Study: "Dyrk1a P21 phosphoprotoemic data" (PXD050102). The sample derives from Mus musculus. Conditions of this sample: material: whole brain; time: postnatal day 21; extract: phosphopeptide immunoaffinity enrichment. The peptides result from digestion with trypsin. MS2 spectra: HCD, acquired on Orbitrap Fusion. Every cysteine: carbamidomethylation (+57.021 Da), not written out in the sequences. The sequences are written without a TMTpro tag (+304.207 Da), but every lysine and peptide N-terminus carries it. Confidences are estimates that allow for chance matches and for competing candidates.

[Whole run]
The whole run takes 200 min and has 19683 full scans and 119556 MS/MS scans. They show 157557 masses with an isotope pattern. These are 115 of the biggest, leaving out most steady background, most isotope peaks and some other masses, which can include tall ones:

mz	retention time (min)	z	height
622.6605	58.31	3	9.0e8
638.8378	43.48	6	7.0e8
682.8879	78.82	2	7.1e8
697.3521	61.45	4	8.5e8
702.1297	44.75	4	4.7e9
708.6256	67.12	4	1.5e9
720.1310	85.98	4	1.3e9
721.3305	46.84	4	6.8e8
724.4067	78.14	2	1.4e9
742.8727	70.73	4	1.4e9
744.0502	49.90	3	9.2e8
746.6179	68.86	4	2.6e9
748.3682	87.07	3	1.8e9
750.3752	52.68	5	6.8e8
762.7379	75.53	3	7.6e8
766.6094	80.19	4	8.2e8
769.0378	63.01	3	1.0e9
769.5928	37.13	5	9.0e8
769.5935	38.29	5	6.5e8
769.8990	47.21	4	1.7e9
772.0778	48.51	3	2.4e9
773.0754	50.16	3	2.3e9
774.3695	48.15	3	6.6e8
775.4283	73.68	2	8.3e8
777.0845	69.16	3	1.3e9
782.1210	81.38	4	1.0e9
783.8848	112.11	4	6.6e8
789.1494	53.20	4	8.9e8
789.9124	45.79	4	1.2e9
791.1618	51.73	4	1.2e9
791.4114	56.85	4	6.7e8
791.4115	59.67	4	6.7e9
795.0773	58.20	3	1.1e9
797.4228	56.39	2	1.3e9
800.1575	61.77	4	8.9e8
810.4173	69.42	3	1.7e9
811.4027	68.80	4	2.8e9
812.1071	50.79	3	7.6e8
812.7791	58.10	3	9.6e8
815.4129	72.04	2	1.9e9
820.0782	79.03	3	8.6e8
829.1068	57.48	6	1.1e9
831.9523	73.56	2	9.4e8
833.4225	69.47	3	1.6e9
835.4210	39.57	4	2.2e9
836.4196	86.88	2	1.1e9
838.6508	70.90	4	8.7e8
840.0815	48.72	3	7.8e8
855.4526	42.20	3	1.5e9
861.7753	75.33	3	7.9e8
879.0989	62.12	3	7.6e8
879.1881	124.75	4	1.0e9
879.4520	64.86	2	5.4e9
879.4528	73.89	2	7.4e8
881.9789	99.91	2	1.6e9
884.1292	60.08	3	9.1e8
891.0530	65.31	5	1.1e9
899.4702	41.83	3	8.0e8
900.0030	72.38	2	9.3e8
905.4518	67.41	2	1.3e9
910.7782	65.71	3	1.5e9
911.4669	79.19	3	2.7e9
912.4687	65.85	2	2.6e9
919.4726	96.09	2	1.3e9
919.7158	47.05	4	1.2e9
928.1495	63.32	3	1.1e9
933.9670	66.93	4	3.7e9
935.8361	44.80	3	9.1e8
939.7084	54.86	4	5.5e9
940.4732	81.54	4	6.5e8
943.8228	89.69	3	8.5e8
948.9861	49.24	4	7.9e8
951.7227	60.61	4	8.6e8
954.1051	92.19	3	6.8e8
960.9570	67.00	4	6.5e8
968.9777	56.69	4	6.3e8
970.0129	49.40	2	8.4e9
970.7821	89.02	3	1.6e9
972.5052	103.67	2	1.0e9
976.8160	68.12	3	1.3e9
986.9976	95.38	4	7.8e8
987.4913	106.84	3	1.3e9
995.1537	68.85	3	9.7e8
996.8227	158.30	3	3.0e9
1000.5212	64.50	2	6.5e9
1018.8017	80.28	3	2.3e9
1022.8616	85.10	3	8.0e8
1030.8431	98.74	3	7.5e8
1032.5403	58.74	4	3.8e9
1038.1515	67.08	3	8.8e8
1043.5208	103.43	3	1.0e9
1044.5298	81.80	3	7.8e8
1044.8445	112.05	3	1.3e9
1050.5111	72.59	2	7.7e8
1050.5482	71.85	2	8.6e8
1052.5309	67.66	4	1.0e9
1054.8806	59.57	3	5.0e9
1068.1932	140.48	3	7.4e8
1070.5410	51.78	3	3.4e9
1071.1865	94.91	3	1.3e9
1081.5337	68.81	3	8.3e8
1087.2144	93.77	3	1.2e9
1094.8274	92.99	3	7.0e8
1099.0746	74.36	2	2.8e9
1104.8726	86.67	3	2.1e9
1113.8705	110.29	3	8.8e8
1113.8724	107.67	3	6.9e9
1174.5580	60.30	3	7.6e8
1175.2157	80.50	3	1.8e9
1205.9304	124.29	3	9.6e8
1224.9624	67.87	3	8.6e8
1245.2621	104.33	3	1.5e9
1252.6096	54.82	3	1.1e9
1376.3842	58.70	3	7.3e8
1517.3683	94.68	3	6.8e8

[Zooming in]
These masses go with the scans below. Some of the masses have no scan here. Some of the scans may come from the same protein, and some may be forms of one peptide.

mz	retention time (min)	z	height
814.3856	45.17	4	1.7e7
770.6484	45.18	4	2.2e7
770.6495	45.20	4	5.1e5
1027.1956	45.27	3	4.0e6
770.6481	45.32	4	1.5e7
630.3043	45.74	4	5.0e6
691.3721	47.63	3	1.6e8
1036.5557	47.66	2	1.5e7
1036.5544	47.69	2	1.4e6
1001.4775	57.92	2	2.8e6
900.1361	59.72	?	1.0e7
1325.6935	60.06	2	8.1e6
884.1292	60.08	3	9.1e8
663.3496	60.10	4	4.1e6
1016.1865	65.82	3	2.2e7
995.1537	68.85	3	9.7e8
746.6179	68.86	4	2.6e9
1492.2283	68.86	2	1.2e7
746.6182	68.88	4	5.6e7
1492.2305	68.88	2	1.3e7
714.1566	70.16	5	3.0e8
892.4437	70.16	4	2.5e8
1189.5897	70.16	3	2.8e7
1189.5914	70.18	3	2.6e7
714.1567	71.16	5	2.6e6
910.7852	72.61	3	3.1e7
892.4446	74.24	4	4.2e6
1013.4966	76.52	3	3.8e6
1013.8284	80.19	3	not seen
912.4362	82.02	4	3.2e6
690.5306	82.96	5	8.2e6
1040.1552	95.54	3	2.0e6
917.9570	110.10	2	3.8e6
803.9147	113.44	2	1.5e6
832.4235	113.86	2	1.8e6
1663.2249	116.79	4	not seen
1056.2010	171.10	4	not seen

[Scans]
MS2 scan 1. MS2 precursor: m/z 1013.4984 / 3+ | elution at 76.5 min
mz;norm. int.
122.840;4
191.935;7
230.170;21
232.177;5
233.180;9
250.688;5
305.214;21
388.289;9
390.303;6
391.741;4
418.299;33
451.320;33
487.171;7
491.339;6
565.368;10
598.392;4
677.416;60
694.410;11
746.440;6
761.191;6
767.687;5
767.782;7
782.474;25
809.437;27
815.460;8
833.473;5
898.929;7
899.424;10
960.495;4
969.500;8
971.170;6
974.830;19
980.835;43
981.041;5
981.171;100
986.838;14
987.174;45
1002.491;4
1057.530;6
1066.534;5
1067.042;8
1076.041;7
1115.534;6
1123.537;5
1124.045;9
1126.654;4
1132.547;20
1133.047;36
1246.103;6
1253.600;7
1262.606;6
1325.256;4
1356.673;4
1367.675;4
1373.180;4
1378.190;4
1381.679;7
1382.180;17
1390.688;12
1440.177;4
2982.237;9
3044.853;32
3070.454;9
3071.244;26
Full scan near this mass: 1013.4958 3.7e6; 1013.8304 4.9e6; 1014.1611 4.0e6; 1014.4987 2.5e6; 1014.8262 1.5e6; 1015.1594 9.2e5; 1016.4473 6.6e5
Interpreted peaks:
451.320 y1
677.416 y3
1115.534 y21 2+
418.299 b1
565.368 b2
694.410 b3
809.437 b4
898.929 b17 2+
746.440 y4-H3PO4
833.473 y5-H3PO4
1066.534 y21-H3PO4 2+
1124.045 y22-H3PO4 2+
1132.547 b22-H3PO4 2+
390.303 a1
980.835 parent-H3PO4 3+
305.214 intact tag
899.424 b17 2+ M+1
981.171 parent-H3PO4 3+ M+1
1067.042 y21-H3PO4 2+ M+1
1133.047 b22-H3PO4 2+ M+1
Match: LFEDSGGNSGGSGGGGRPTLSS[Phospho]PEK
Confidence in the match: very likely
From: SLIT and NTRK-like protein 3 (Slitrk3, Q810B9)

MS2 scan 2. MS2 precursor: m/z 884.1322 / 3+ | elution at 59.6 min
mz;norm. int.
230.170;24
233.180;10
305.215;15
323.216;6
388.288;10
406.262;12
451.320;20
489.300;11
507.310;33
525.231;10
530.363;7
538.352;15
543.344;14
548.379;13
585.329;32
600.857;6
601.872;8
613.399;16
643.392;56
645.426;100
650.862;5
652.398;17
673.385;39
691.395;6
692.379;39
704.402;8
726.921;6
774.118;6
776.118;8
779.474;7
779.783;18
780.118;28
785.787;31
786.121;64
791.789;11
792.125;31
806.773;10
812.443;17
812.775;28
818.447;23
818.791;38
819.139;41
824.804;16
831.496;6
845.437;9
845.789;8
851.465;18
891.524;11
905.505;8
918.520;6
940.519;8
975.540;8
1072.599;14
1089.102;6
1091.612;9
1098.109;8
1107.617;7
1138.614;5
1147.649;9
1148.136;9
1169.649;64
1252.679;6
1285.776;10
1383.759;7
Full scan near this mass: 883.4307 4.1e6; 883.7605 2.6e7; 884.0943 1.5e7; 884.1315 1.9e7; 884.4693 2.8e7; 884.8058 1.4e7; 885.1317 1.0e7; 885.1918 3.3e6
Interpreted peaks:
451.320 y1
645.426 y3
323.216 y3 2+
831.496 y5
918.520 y6
975.540 y7
1072.599 y8
1169.649 y9
585.329 y9 2+
940.519 y12 2+
406.262 b1
507.310 b2
650.862 b6 2+
530.363 y2-H2O
1252.679 y10-H3PO4
891.524 y12-H3PO4 2+
489.300 b2-H2O
673.385 b4-H3PO4
601.872 b6-H3PO4 2+
1383.759 b7-H3PO4
692.379 b7-H3PO4 2+
851.465 parent-H3PO4 3+
525.231 int PPGSGE
305.215 intact tag
Match: TTPS[Phospho]PKT[Phospho]PPGSGEPPK
Confidence in the match: near certain
From: Microtubule-associated protein tau (Mapt, P10637)

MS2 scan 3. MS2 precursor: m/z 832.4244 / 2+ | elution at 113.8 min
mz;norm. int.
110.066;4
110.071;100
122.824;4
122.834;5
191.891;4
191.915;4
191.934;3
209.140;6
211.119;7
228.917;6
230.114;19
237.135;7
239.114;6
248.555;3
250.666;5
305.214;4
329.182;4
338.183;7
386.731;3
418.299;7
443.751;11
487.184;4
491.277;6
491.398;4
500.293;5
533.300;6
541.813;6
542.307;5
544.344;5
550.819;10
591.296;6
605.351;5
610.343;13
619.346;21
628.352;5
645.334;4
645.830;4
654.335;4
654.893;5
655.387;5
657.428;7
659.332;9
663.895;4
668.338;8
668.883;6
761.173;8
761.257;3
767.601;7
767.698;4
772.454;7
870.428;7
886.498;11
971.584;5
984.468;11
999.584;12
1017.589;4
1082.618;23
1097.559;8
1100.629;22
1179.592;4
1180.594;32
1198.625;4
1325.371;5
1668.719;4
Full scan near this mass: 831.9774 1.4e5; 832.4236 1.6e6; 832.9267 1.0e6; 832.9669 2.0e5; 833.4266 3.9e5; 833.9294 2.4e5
Interpreted peaks:
230.114 y3
329.182 y4
418.299 b1
870.428 b5
984.468 b6
1097.559 b7
668.338 b9 2+
544.344 b3-H3PO4
657.428 b4-H3PO4
772.454 b5-H3PO4
886.498 b6-H3PO4
999.584 b7-H3PO4
1100.629 b8-H3PO4
1180.594 b8-H2O
619.346 b9-H3PO4 2+
659.332 b9-H2O 2+
668.883 b10-H3PO4 2+
209.140 int HV-CO
211.119 int TH-CO
237.135 int HV
239.114 int TH
338.183 int THV
110.071 H immonium
305.214 intact tag
Match: IGS[Phospho]LDNITHVPGG
Confidence in the match: near certain
From: Microtubule-associated protein tau (Mapt, P10637)

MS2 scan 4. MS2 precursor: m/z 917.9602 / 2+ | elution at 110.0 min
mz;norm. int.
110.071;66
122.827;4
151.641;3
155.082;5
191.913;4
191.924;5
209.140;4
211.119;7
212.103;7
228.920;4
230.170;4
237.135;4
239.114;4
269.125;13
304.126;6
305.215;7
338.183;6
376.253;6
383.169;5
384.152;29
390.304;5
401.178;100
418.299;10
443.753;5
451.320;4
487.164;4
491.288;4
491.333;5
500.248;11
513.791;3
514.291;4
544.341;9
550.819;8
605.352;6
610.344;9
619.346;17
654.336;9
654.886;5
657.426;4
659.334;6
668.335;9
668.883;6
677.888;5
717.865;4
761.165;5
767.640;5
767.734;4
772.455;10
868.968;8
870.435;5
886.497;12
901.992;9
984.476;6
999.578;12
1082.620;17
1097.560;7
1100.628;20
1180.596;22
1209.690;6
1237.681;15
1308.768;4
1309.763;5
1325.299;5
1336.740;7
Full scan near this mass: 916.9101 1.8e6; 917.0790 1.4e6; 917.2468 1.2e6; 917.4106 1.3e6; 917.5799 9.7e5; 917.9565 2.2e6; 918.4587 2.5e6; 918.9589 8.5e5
Relative to scan 3, the neutral mass is about 171.07 Da heavier. The peaks in common include that scan's b1, b5, b6, b7 and b9 2+. Shifted by that mass: scan 3's y3 to 401.178 (y5 here), y4 to 500.248 (y6 here).
Interpreted peaks:
304.126 y4
401.178 y5
500.248 y6
418.299 b1
870.435 b5
984.476 b6
1097.560 b7
668.335 b9 2+
717.865 b10 2+
384.152 y5-NH3
544.341 b3-H3PO4
657.426 b4-H3PO4
772.455 b5-H3PO4
886.497 b6-H3PO4
999.578 b7-H3PO4
1100.628 b8-H3PO4
1180.596 b8-H2O
1237.681 b9-H3PO4
619.346 b9-H3PO4 2+
659.334 b9-H2O 2+
668.883 b10-H3PO4 2+
390.304 a1
868.968 parent-H3PO4 2+
155.082 int PG
209.140 int HV-CO
211.119 int TH-CO
212.103 int PGG
237.135 int HV
239.114 int TH
269.125 int PGGG
338.183 int THV
110.071 H immonium
305.215 intact tag
Match: IGS[Phospho]LDNITHVPGGGN
Confidence in the match: near certain
From: Microtubule-associated protein tau (Mapt, P10637)

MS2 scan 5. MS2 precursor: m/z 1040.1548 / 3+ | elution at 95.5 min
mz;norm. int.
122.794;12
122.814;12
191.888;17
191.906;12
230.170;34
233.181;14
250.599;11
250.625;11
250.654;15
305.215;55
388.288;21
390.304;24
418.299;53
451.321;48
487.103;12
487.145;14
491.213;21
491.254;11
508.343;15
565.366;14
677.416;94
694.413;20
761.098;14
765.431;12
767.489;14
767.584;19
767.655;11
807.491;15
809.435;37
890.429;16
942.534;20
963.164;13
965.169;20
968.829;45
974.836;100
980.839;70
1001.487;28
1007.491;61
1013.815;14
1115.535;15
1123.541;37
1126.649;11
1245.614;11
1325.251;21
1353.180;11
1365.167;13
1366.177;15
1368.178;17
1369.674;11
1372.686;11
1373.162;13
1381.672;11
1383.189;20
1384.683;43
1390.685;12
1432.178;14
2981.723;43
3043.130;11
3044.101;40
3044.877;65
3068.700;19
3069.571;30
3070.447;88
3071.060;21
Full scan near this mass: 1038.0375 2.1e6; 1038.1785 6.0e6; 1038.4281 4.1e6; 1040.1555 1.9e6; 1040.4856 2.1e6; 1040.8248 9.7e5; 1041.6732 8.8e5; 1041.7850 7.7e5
Compared with scan 1, the neutral mass is about 79.97 Da heavier. The peaks in common include that scan's b1, b2, b3, b4, y1 and y3.
Interpreted peaks:
451.321 y1
677.416 y3
418.299 b1
565.366 b2
694.413 b3
809.435 b4
390.304 a1
1007.491 parent-H3PO4 3+
305.215 intact tag
Match: LFEDS[Phospho]GGNSGGSGGGGRPTLSS[Phospho]PEK
Confidence in the match: toss-up
Could also be: LFEDS[Phospho]GGNSGGSGGGGRPTLS[Phospho]SPEK (long shot); LFEDSGGNSGGSGGGGRPTLS[Phospho]S[Phospho]PEK (long shot); LFEDSGGNS[Phospho]GGSGGGGRPTLSS[Phospho]PEK (long shot)
Positional isomers that this scan does not fully resolve.
From: SLIT and NTRK-like protein 3 (Slitrk3, Q810B9), if the peptide is right

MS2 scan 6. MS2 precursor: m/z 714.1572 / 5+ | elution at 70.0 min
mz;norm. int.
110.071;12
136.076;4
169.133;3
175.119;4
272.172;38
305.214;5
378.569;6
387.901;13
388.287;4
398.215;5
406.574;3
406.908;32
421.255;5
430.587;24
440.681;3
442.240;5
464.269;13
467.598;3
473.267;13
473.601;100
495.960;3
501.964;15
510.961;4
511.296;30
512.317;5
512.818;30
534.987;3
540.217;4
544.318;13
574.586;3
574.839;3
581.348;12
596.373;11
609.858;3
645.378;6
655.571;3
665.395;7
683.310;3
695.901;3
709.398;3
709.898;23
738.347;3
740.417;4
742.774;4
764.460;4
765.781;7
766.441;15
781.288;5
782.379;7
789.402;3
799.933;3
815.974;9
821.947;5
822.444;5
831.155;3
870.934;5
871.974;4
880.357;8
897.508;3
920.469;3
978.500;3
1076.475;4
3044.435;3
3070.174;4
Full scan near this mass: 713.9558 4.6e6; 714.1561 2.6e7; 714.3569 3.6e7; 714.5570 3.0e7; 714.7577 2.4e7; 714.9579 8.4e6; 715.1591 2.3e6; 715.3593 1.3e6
Interpreted peaks:
175.119 y1
272.172 y2
540.217 y4
512.818 b4 2+
581.348 b5 2+
387.901 b5 3+
609.858 b6 2+
406.908 b6 3+
645.378 b7 2+
430.587 b7 3+
709.898 b8 2+
473.601 b8 3+
766.441 b9 2+
511.296 b9 3+
815.974 b10 2+
544.318 b10 3+
897.508 b11 2+
742.774 b12 3+
442.240 y4-H3PO4
781.288 y7-H3PO4
880.357 y8-H3PO4
440.681 y8-H3PO4 2+
1076.475 y10-H3PO4
596.373 int YK
110.071 H immonium
136.076 Y immonium
305.214 intact tag
Match: AKTDHGAEIVYKS[Phospho]PVVS[Phospho]GDTS[Phospho]PR
Confidence in the match: very likely
From: Microtubule-associated protein tau (Mapt, P10637)

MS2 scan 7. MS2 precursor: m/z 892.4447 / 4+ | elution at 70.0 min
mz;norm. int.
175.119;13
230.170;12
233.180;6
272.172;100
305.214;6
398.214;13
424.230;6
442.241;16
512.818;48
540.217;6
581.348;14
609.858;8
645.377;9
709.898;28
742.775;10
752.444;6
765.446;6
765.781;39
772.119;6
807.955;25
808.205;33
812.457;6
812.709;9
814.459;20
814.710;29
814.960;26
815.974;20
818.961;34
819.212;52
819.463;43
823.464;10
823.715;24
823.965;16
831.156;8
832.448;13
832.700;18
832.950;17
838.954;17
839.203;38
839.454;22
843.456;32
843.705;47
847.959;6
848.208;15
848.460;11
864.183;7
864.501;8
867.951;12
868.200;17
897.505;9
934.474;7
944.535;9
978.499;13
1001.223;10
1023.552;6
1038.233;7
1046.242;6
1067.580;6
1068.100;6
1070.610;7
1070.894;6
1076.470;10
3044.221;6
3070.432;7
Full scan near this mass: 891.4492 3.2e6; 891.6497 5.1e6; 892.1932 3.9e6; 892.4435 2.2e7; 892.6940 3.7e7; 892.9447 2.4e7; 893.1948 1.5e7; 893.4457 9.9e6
Same neutral mass as scan 6, at another charge and at about the same time. Shared peaks include scan 6's b7 2+, b8 2+, b10 2+, b11 2+, b12 3+, y1, y2 and y4.
Interpreted peaks:
175.119 y1
272.172 y2
540.217 y4
512.818 b4 2+
581.348 b5 2+
609.858 b6 2+
645.377 b7 2+
709.898 b8 2+
815.974 b10 2+
897.505 b11 2+
742.775 b12 3+
442.241 y4-H3PO4
1076.470 y10-H3PO4
867.951 parent-H3PO4 4+
305.214 intact tag
868.200 parent-H3PO4 4+ M+1
Match: AKTDHGAEIVYKS[Phospho]PVVS[Phospho]GDTS[Phospho]PR
Confidence in the match: very likely
Could also be: AKTDHGAEIVYKS[Phospho]PVVS[Phospho]GDT[Phospho]SPR (long shot)
Positional isomers that this scan does not fully resolve.
From: Microtubule-associated protein tau (Mapt, P10637)

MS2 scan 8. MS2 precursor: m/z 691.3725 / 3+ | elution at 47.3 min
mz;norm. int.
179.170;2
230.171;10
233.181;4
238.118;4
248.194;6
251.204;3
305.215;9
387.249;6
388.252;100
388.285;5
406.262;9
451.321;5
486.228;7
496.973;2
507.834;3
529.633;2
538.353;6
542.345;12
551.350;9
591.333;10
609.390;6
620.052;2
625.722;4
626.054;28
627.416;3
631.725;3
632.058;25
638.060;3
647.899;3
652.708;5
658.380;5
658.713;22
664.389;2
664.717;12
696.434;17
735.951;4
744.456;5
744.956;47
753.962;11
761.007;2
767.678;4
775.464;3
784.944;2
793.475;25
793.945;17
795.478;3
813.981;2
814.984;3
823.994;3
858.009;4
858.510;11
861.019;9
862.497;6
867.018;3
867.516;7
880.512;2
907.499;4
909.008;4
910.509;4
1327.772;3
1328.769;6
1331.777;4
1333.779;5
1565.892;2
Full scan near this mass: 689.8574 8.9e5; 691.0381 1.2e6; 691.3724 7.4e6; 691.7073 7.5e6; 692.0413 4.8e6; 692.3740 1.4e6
Interpreted peaks:
451.321 y1
538.353 y2
609.390 y3
793.475 y5
793.945 y9 2+
529.633 y9 3+
486.228 b1
775.464 y5-H2O
862.497 y6-H3PO4
647.899 y7-H3PO4 2+
744.956 y9-H3PO4 2+
784.944 y9-H2O 2+
507.834 b4-H3PO4 2+
591.333 b5-H3PO4 2+
658.713 parent-H3PO4 3+
627.416 int PPK
305.215 intact tag
Match: T[Phospho]PPKS[Phospho]PSASK
Confidence in the match: near certain
From: Microtubule-associated protein tau (Mapt, P10637)

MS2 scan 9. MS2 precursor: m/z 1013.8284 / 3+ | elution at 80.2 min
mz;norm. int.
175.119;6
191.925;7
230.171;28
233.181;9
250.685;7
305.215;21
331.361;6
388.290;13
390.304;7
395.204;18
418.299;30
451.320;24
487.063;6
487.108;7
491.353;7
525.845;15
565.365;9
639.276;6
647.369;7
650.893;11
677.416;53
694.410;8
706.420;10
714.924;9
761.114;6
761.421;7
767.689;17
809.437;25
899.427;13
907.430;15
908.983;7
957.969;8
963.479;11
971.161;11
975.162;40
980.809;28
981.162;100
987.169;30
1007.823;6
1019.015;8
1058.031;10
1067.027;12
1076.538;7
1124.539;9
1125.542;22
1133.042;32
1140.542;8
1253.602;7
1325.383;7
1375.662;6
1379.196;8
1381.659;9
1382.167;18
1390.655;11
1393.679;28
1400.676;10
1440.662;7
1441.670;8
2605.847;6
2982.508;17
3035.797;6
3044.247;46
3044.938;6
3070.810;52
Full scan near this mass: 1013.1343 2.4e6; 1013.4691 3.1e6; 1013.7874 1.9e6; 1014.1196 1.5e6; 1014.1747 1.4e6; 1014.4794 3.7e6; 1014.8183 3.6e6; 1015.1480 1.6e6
Relative to scan 1, the neutral mass is about 0.99 Da heavier. Recurring here: that scan's b1, b2, b3, b4, y1 and y3.
Interpreted peaks:
451.320 y1
677.416 y3
957.969 y17 2+
418.299 b1
565.365 b2
694.410 b3
809.437 b4
1125.542 b8
908.983 y17-H3PO4 2+
1067.027 y21-H3PO4 2+
1124.539 y22-H3PO4 2+
1133.042 b22-H3PO4 2+
390.304 a1
981.162 parent-H3PO4 3+
1007.823 parent-H2O 3+
305.215 intact tag
Match: LFEDSGGN[Deamidated]S[Phospho]GGSGGGGRPTLSSPEK
Confidence in the match: very likely
From: SLIT and NTRK-like protein 3 (Slitrk3, Q810B9)

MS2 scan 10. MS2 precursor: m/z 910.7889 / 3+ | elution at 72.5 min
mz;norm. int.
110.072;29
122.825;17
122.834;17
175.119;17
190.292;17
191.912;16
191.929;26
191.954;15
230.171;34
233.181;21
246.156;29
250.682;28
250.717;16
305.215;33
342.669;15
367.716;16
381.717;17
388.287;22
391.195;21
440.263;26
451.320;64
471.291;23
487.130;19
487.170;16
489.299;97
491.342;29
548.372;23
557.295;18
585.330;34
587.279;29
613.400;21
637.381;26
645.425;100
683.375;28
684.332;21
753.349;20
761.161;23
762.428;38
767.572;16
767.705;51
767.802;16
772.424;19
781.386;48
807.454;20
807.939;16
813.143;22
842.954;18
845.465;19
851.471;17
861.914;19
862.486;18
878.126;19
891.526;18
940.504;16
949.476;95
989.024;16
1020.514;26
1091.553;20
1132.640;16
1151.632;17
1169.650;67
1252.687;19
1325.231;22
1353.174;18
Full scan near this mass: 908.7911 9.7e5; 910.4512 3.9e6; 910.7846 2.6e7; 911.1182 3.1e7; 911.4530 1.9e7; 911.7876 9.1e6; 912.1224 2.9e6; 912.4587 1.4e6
Compared with scan 2, the neutral mass is about 79.97 Da heavier. The peaks in common include scan 2's y1, y3, y9, y9 2+ and y12 2+. Moved by the same mass: that scan's b2 to 587.279.
Interpreted peaks:
451.320 y1
548.372 y2
645.425 y3
1169.650 y9
585.330 y9 2+
940.504 y12 2+
587.279 b2
684.332 b3
1151.632 y9-H2O
1252.687 y10-H3PO4
891.526 y12-H3PO4 2+
489.299 b2-H3PO4
753.349 b4-H3PO4
878.126 parent-H3PO4 3+
305.215 intact tag
Match: TT[Phospho]PS[Phospho]PKT[Phospho]PPGSGEPPK
Confidence in the match: likely
Could also be: T[Phospho]TPS[Phospho]PKT[Phospho]PPGSGEPPK (long shot)
Positional isomers that this scan does not fully resolve.
From: Microtubule-associated protein tau (Mapt, P10637)

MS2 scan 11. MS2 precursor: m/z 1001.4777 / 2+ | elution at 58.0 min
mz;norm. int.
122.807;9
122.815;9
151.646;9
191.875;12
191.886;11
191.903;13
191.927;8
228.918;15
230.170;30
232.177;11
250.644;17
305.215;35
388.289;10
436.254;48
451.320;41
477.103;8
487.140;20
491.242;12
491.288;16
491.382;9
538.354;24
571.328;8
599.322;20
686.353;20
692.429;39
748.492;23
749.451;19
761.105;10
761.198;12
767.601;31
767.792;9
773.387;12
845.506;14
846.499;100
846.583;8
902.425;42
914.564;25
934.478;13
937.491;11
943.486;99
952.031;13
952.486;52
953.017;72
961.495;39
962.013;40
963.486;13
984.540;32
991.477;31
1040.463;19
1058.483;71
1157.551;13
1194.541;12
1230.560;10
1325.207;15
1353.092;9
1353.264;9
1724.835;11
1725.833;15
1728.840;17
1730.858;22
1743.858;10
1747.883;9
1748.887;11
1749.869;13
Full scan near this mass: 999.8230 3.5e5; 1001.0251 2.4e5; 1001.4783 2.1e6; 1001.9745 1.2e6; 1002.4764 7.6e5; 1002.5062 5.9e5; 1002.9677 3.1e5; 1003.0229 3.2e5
Interpreted peaks:
451.320 y1
538.354 y2
692.429 y4
749.451 y5
846.499 y6
436.254 b1
599.322 b2
686.353 b3
773.387 b4
902.425 b5
1058.483 b7-H3PO4
571.328 a2
952.486 parent-H3PO4 2+
305.215 intact tag
Match: MYSSESS[Phospho]PGPGSK
Confidence in the match: very likely
Could also be: MYSSES[Phospho]SPGPGSK (long shot)
Positional isomers that this scan does not fully resolve.
From: Zinc finger CCCH domain-containing protein 6 (Zc3h6, Q8BYK8)

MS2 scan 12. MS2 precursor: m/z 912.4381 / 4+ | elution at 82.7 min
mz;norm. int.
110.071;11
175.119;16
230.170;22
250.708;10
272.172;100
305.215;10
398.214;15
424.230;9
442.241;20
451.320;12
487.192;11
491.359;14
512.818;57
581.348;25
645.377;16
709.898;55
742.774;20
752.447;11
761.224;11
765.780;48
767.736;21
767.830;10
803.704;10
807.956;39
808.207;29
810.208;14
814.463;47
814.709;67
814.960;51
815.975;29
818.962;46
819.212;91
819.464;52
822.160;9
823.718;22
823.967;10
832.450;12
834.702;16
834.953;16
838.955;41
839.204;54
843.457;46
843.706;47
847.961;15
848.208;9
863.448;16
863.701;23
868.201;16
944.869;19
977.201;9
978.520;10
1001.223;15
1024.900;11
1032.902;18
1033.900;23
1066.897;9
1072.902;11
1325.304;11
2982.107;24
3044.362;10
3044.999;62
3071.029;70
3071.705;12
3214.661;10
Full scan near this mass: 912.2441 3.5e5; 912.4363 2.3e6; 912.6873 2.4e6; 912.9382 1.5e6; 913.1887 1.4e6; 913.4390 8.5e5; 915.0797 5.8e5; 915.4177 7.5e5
Relative to scan 7, this peptide measures about 79.97 Da heavier. Recurring here: scan 7's b4 2+, b5 2+, b7 2+, b8 2+, b10 2+, y1 and y2.
Interpreted peaks:
175.119 y1
272.172 y2
512.818 b4 2+
581.348 b5 2+
645.377 b7 2+
709.898 b8 2+
815.975 b10 2+
442.241 y4-H3PO4
110.071 H immonium
305.215 intact tag
Match: AKTDHGAEIVY[Phospho]KS[Phospho]PVVS[Phospho]GDTS[Phospho]PR
Confidence in the match: likely
Could also be: AKTDHGAEIVY[Phospho]KS[Phospho]PVVS[Phospho]GDT[Phospho]SPR (long shot); AKTDHGAEIVYKS[Phospho]PVVS[Phospho]GDT[Phospho]S[Phospho]PR (long shot)
Positional isomers that this scan does not fully resolve.
From: Microtubule-associated protein tau (Mapt, P10637)

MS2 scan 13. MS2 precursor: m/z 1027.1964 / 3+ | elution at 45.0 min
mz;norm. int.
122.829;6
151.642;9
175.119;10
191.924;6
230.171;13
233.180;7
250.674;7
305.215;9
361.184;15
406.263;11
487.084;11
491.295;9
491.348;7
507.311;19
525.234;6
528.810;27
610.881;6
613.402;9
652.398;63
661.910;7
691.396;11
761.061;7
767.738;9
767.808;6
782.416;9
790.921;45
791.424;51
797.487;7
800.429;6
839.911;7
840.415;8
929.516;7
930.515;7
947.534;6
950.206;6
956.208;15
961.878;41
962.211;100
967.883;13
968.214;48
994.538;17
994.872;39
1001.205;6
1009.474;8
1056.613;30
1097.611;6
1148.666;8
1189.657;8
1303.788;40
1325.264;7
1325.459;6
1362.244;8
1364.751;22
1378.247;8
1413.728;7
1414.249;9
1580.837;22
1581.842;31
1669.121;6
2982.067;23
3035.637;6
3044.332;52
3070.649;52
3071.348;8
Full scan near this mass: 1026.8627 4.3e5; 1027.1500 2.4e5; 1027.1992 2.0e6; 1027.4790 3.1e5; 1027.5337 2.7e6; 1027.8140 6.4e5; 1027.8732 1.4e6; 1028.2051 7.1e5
Interpreted peaks:
175.119 y1
361.184 y3
839.911 y13 2+
406.263 b1
507.311 b2
691.396 b4
610.881 b6 2+
1056.613 y7-H3PO4
528.810 y7-H3PO4 2+
1580.837 y13-H3PO4
790.921 y13-H3PO4 2+
1303.788 b7-H3PO4
652.398 b7-H3PO4 2+
994.538 parent-H3PO4 3+
525.234 int PPGSGE
305.215 intact tag
791.424 y13-H3PO4 2+ M+1
840.415 y13 2+ M+1
994.872 parent-H3PO4 3+ M+1
1581.842 y13-H3PO4 M+1
Match: TTPSPKT[Phospho]PPGSGEPPKS[Phospho]GER
Confidence in the match: very likely
From: Microtubule-associated protein tau (Mapt, P10637)

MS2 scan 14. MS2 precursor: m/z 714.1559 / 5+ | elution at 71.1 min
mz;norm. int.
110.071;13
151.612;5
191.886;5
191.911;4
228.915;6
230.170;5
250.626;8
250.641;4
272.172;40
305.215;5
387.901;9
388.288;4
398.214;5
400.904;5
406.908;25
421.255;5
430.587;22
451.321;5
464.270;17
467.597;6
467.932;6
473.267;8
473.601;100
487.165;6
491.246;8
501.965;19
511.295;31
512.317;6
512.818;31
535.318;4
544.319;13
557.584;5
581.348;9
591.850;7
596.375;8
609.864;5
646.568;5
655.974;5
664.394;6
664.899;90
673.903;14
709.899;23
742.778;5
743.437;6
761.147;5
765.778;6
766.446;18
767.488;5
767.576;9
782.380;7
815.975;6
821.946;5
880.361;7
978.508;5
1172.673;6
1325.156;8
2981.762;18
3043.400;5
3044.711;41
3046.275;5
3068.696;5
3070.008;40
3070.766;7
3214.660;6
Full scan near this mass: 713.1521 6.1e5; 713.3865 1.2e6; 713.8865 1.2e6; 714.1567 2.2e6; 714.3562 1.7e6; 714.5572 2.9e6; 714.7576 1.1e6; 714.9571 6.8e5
Interpreted peaks:
272.172 y2
512.818 b4 2+
581.348 b5 2+
387.901 b5 3+
609.864 b6 2+
406.908 b6 3+
430.587 b7 3+
709.899 b8 2+
473.601 b8 3+
766.446 b9 2+
511.295 b9 3+
815.975 b10 2+
544.319 b10 3+
742.778 b12 3+
880.361 y8-H3PO4
596.375 int YK
110.071 H immonium
305.215 intact tag
Match: AKTDHGAEIVYKS[Phospho]PVVS[Phospho]GDTS[Phospho]PR
Confidence in the match: long shot
Could also be: AKTDHGAEIVYKS[Phospho]PVVSGDT[Phospho]S[Phospho]PR (long shot)
Positional isomers that this scan does not fully resolve.
From: Microtubule-associated protein tau (Mapt, P10637), if the peptide is right

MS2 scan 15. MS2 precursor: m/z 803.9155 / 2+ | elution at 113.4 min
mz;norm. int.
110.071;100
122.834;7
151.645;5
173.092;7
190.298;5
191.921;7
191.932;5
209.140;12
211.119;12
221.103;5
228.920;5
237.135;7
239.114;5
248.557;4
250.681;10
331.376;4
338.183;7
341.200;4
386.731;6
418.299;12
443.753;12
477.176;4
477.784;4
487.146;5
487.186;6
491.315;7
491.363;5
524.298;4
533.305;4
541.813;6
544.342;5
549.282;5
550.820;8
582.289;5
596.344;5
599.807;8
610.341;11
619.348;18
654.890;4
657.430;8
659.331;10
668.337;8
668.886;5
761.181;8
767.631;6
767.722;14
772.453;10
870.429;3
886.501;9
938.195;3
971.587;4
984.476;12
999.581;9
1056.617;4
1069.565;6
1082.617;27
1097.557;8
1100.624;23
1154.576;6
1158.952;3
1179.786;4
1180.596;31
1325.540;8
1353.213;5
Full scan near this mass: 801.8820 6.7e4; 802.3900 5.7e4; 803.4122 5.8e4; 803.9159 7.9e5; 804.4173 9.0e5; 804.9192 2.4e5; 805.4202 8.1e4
Against scan 3, this peptide measures about 57.02 Da lighter. The peaks in common include that scan's b1, b5, b6, b7 and b9 2+. Shifted by that mass: that scan's y3 to 173.092 (y2 here).
Interpreted peaks:
173.092 y2
418.299 b1
870.429 b5
984.476 b6
1097.557 b7
668.337 b9 2+
544.342 b3-H3PO4
657.430 b4-H3PO4
772.453 b5-H3PO4
886.501 b6-H3PO4
999.581 b7-H3PO4
1100.624 b8-H3PO4
1180.596 b8-H2O
619.348 b9-H3PO4 2+
659.331 b9-H2O 2+
668.886 b10-H3PO4 2+
1069.565 a7
209.140 int HV-CO
211.119 int TH-CO
221.103 int TH-H2O
237.135 int HV
239.114 int TH
338.183 int THV
110.071 H immonium
Match: IGS[Phospho]LDNITHVPG
Confidence in the match: near certain
From: Microtubule-associated protein tau (Mapt, P10637)

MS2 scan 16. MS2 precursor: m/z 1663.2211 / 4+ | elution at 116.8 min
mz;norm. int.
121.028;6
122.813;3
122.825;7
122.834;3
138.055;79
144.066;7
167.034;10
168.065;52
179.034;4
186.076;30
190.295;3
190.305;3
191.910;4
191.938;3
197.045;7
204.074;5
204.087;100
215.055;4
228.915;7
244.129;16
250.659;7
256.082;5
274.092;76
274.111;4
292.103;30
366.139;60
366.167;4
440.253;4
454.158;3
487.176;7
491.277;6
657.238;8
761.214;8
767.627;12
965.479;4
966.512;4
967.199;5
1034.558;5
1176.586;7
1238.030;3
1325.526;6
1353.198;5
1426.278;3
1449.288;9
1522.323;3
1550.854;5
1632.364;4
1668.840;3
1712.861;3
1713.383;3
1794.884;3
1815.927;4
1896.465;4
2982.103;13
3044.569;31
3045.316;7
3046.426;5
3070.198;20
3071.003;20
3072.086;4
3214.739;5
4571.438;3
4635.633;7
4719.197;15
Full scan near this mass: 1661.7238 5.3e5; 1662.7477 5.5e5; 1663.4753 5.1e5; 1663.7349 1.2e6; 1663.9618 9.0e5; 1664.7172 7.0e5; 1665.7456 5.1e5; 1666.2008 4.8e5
Interpreted peaks: none made
Match: none found

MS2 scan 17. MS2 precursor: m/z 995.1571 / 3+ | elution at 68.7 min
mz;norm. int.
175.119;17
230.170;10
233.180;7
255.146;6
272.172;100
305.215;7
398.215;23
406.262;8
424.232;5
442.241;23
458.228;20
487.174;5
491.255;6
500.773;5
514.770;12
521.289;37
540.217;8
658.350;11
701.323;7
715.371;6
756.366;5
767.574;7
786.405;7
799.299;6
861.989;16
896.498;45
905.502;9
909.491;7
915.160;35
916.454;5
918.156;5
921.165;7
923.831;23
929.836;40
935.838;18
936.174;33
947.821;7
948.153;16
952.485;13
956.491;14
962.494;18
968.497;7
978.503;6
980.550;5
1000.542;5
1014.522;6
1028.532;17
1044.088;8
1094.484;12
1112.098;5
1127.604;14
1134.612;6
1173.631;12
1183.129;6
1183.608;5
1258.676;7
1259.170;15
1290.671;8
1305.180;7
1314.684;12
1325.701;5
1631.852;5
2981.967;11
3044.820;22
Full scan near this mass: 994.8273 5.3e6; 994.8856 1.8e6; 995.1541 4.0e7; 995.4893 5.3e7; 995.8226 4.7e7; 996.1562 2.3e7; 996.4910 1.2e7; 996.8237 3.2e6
Relative to scan 6, this peptide measures about 583.30 Da lighter. Recurring here: scan 6's y1, y2 and y4.
Interpreted peaks:
175.119 y1
272.172 y2
540.217 y4
799.299 y7
1094.484 y10
406.262 b1
521.289 b2
658.350 b3
715.371 b4
786.405 b5
458.228 b6 2+
1028.532 b7
514.770 b7 2+
1127.604 b8
1290.671 b9
861.989 b10 2+
255.146 y2-NH3
442.241 y4-H3PO4
701.323 y7-H3PO4
896.498 b11-H3PO4 2+
1044.088 b14-H3PO4 2+
1173.631 b17-H3PO4 2+
1000.542 a7
962.494 parent-H3PO4 3+
305.215 intact tag
Match: TDHGAEIVYKS[Phospho]PVVSGDTS[Phospho]PR
Confidence in the match: very likely
From: Microtubule-associated protein tau (Mapt, P10637)

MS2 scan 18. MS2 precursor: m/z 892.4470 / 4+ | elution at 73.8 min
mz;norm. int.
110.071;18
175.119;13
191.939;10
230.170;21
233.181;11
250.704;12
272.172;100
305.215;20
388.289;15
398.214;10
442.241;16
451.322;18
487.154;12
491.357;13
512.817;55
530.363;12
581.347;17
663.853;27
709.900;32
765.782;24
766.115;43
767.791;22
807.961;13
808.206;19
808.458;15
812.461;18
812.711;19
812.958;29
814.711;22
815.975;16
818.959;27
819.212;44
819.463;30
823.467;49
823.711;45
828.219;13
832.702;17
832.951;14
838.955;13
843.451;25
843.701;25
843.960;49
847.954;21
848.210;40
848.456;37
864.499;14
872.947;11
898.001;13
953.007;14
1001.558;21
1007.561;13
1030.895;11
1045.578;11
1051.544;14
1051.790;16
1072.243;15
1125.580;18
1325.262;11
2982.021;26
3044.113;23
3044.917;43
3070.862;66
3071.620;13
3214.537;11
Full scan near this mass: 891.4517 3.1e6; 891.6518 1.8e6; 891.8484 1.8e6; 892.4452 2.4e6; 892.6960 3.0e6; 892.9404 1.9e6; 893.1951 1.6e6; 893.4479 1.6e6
Same precursor as scan 7, but 4 min later. The peaks in common include scan 7's b4 2+, b5 2+, b8 2+, b10 2+, y1 and y2.
Interpreted peaks:
175.119 y1
272.172 y2
512.817 b4 2+
581.347 b5 2+
709.900 b8 2+
815.975 b10 2+
442.241 y4-H3PO4
110.071 H immonium
305.215 intact tag
Match: AKTDHGAEIVYKS[Phospho]PVVS[Phospho]GDTS[Phospho]PR
Confidence in the match: toss-up
Could also be: AKTDHGAEIVY[Phospho]KSPVVS[Phospho]GDTS[Phospho]PR (long shot); AKTDHGAEIVY[Phospho]KS[Phospho]PVVSGDTS[Phospho]PR (long shot)
Positional isomers that this scan does not fully resolve.
From: Microtubule-associated protein tau (Mapt, P10637), if the peptide is right

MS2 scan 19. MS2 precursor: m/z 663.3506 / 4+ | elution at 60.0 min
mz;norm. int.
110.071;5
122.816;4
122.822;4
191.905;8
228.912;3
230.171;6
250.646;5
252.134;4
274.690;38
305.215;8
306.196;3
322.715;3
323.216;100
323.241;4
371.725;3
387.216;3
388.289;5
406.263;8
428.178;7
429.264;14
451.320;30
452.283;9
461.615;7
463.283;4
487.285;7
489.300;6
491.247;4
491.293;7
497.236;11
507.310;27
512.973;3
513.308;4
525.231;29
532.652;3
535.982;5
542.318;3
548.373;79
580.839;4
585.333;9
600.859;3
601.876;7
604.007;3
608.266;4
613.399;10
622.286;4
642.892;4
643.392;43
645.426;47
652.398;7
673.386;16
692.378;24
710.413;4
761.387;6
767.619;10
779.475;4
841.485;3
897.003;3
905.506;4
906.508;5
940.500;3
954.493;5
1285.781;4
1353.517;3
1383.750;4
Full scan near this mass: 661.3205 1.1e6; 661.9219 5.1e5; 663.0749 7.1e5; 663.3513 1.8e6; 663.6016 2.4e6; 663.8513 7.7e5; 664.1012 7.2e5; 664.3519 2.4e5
The same neutral mass as scan 2, in a different charge state and at about the same time. Recurring here: that scan's b1, b2, y1, y3, y3 2+ and y9 2+.
Interpreted peaks:
451.320 y1
548.373 y2
274.690 y2 2+
645.426 y3
323.216 y3 2+
585.333 y9 2+
406.263 b1
507.310 b2
489.300 b2-H2O
673.386 b4-H3PO4
601.876 b6-H3PO4 2+
1383.750 b7-H3PO4
692.378 b7-H3PO4 2+
954.493 b13-H3PO4 2+
252.134 int PPG
428.178 int PGSGE
525.231 int PPGSGE
305.215 intact tag
Match: TTPS[Phospho]PKT[Phospho]PPGSGEPPK
Confidence in the match: very likely
From: Microtubule-associated protein tau (Mapt, P10637)

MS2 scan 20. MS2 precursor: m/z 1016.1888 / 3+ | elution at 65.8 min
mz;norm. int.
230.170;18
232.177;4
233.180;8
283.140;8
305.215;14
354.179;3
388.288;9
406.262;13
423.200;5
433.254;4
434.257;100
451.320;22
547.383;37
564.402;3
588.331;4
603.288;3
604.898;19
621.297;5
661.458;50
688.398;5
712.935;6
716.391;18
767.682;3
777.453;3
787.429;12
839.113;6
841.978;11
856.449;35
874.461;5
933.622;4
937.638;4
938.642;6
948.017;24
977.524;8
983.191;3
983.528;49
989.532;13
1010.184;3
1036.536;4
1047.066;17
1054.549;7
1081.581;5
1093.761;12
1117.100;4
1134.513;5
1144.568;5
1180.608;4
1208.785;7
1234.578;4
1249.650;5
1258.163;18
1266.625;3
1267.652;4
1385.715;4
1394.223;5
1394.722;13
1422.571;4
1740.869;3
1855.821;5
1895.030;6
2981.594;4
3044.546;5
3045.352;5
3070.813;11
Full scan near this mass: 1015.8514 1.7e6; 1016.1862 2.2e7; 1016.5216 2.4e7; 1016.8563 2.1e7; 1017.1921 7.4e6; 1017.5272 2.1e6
Interpreted peaks:
451.320 y1
564.402 y2
661.458 y3
1093.761 y4
547.383 y4 2+
1208.785 y5
604.898 y5 2+
712.935 y7 2+
777.453 y8 2+
841.978 y9 2+
1895.030 y11
948.017 y11 2+
1047.066 y13 2+
434.257 b1
588.331 b3
716.391 b4
787.429 b5
989.532 y12-H2O 2+
1081.581 y14-H3PO4 2+
1117.100 y15-H3PO4 2+
1258.163 y18-H3PO4 2+
856.449 b6-H3PO4
1054.549 b8-H3PO4
1134.513 b8-H2O
1266.625 b10-H3PO4
1855.821 b15-H3PO4
1144.568 b16-H3PO4 2+
406.262 a1
688.398 a4
983.528 parent-H3PO4 3+
1010.184 parent-H2O 3+
283.140 int PGQ
354.179 int PGQA
305.215 intact tag
Match: EPGQAS[Phospho]PTPDEETDDKPLK
Confidence in the match: likely
Could also be: EPGQASPT[Phospho]PDEETDDKPLK (long shot)
Positional isomers that this scan does not fully resolve.
From: Zinc finger CCCH domain-containing protein 6 (Zc3h6, Q8BYK8)

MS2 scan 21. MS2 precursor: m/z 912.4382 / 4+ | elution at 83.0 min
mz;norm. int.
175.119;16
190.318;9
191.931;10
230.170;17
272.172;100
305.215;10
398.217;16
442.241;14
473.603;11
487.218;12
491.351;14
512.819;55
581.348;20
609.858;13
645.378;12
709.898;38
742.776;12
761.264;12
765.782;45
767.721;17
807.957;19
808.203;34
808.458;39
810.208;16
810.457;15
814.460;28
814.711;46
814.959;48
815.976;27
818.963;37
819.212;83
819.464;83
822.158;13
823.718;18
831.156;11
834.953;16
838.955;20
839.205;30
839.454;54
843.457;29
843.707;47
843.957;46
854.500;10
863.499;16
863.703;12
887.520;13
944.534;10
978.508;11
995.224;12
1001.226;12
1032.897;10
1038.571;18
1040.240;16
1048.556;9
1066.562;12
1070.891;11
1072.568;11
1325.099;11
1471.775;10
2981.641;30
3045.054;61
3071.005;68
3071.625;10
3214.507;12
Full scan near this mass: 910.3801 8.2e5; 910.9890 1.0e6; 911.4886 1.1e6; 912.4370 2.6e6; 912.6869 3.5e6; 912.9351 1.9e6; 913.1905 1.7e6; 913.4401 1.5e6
Relative to scan 7, this peptide measures about 79.97 Da heavier. Shared peaks include that scan's b4 2+, b5 2+, b6 2+, b7 2+, b8 2+, b10 2+, y1 and y2.
Interpreted peaks:
175.119 y1
272.172 y2
512.819 b4 2+
581.348 b5 2+
609.858 b6 2+
645.378 b7 2+
709.898 b8 2+
473.603 b8 3+
815.976 b10 2+
442.241 y4-H3PO4
305.215 intact tag
Match: AKTDHGAEIVY[Phospho]KS[Phospho]PVVS[Phospho]GDTS[Phospho]PR
Confidence in the match: likely
Could also be: AKTDHGAEIVY[Phospho]KS[Phospho]PVVS[Phospho]GDT[Phospho]SPR (long shot); AKTDHGAEIVYKS[Phospho]PVVS[Phospho]GDT[Phospho]S[Phospho]PR (long shot)
Positional isomers that this scan does not fully resolve.
From: Microtubule-associated protein tau (Mapt, P10637)

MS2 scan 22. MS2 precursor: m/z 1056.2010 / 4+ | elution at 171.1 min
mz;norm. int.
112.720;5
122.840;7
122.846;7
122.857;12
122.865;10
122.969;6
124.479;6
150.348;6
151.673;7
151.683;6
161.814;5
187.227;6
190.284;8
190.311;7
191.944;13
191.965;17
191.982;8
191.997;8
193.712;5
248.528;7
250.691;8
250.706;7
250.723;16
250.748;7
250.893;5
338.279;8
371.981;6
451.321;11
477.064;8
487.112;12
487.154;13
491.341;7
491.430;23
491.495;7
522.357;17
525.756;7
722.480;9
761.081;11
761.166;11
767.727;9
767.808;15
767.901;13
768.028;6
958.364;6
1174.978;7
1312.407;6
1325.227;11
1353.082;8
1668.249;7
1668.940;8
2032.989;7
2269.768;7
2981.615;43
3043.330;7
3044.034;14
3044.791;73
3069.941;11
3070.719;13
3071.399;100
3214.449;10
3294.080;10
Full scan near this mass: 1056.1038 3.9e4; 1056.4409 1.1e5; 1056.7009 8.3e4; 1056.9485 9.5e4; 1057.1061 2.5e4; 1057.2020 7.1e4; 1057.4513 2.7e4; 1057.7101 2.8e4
Interpreted peaks: none made
Match: no peptide assigned

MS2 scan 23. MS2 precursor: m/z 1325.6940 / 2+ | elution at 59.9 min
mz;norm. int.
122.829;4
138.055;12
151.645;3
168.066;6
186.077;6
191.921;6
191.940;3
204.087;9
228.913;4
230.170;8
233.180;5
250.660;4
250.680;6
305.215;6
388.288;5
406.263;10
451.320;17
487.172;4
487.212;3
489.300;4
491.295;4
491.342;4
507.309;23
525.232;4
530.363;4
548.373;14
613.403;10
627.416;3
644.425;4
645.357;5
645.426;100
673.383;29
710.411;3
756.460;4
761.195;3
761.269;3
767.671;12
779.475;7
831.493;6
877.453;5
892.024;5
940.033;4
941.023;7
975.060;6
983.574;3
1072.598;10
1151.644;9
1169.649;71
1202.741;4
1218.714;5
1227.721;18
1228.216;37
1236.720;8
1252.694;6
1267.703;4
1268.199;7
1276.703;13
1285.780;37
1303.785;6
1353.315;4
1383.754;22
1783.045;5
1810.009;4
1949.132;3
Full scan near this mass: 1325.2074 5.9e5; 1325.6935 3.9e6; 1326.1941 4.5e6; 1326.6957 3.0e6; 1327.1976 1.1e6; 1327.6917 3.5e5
Same neutral mass as scan 19, in a different charge state and at about the same time. The peaks in common include that scan's b1, b2, y1, y2 and y3.
Interpreted peaks:
451.320 y1
548.373 y2
645.426 y3
831.493 y5
1072.598 y8
1169.649 y9
406.263 b1
507.309 b2
530.363 y2-H2O
627.416 y3-H2O
756.460 y4-H2O
1151.644 y9-H2O
1252.694 y10-H3PO4
489.300 b2-H2O
673.383 b4-H3PO4
1202.741 b6-H3PO4
1383.754 b7-H3PO4
1276.703 parent-H3PO4 2+
525.232 int PPGSGE
305.215 intact tag
Match: TTPS[Phospho]PKT[Phospho]PPGSGEPPK
Confidence in the match: very likely
From: Microtubule-associated protein tau (Mapt, P10637)

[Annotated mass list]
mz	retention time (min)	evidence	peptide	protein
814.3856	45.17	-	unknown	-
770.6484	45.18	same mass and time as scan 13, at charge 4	TTPSPKT[Phospho]PPGSGEPPKS[Phospho]GER	Mapt
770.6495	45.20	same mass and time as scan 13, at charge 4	TTPSPKT[Phospho]PPGSGEPPKS[Phospho]GER	Mapt
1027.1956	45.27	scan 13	TTPSPKT[Phospho]PPGSGEPPKS[Phospho]GER	Mapt
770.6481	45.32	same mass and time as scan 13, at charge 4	TTPSPKT[Phospho]PPGSGEPPKS[Phospho]GER	Mapt
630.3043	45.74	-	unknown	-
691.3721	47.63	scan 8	T[Phospho]PPKS[Phospho]PSASK	Mapt
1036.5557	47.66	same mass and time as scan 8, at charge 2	T[Phospho]PPKS[Phospho]PSASK	Mapt
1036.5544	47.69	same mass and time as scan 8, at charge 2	T[Phospho]PPKS[Phospho]PSASK	Mapt
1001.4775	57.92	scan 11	MYSSESS[Phospho]PGPGSK (site uncertain)	Zc3h6
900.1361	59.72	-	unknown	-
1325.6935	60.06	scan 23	TTPS[Phospho]PKT[Phospho]PPGSGEPPK	Mapt
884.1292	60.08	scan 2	TTPS[Phospho]PKT[Phospho]PPGSGEPPK	Mapt
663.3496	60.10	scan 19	TTPS[Phospho]PKT[Phospho]PPGSGEPPK	Mapt
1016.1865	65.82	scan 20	EPGQAS[Phospho]PTPDEETDDKPLK (site uncertain)	Zc3h6
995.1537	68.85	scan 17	TDHGAEIVYKS[Phospho]PVVSGDTS[Phospho]PR	Mapt
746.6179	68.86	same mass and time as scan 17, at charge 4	TDHGAEIVYKS[Phospho]PVVSGDTS[Phospho]PR	Mapt
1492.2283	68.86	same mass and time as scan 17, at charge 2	TDHGAEIVYKS[Phospho]PVVSGDTS[Phospho]PR	Mapt
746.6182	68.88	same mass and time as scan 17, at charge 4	TDHGAEIVYKS[Phospho]PVVSGDTS[Phospho]PR	Mapt
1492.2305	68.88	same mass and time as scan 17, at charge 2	TDHGAEIVYKS[Phospho]PVVSGDTS[Phospho]PR	Mapt
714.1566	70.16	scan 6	AKTDHGAEIVYKS[Phospho]PVVS[Phospho]GDTS[Phospho]PR	Mapt
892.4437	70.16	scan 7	AKTDHGAEIVYKS[Phospho]PVVS[Phospho]GDTS[Phospho]PR (site uncertain)	Mapt
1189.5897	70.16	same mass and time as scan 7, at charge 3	AKTDHGAEIVYKS[Phospho]PVVS[Phospho]GDTS[Phospho]PR (site uncertain)	Mapt
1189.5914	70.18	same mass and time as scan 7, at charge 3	AKTDHGAEIVYKS[Phospho]PVVS[Phospho]GDTS[Phospho]PR (site uncertain)	Mapt
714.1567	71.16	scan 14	AKTDHGAEIVYKS[Phospho]PVVS[Phospho]GDTS[Phospho]PR (only a guess)	Mapt, if the peptide is right
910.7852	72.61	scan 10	TT[Phospho]PS[Phospho]PKT[Phospho]PPGSGEPPK (site uncertain)	Mapt
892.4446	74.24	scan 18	AKTDHGAEIVYKS[Phospho]PVVS[Phospho]GDTS[Phospho]PR (uncertain)	Mapt, if the peptide is right
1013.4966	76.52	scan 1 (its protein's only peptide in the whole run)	LFEDSGGNSGGSGGGGRPTLSS[Phospho]PEK	Slitrk3 (rests on one peptide)
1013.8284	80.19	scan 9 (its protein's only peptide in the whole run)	LFEDSGGN[Deamidated]S[Phospho]GGSGGGGRPTLSSPEK	Slitrk3 (rests on one peptide)
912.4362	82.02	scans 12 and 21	AKTDHGAEIVY[Phospho]KS[Phospho]PVVS[Phospho]GDTS[Phospho]PR (site uncertain)	Mapt
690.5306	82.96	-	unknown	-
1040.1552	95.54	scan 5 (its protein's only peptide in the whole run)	LFEDS[Phospho]GGNSGGSGGGGRPTLSS[Phospho]PEK (uncertain)	Slitrk3, if the peptide is right (rests on one peptide)
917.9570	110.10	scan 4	IGS[Phospho]LDNITHVPGGGN	Mapt
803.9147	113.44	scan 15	IGS[Phospho]LDNITHVPG	Mapt
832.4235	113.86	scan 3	IGS[Phospho]LDNITHVPGG	Mapt
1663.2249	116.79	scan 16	unknown	-
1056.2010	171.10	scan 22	unknown	-

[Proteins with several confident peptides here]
- Scans 2, 3, 4, 6, 7, 8, 10, 12, 13, 15, 17, 19, 21 and 23: 8 peptides of Microtubule-associated protein tau (Mapt, P10637). These scans cover residues 467-486, 523-532, 646-660 and 676-698 of its 733 residues. Scans 14 and 18 may belong here too.
- Scans 11 and 20: 2 peptides of Zinc finger CCCH domain-containing protein 6 (Zc3h6, Q8BYK8). These scans cover residues 470-482 and 1145-1163 of its 1177 residues.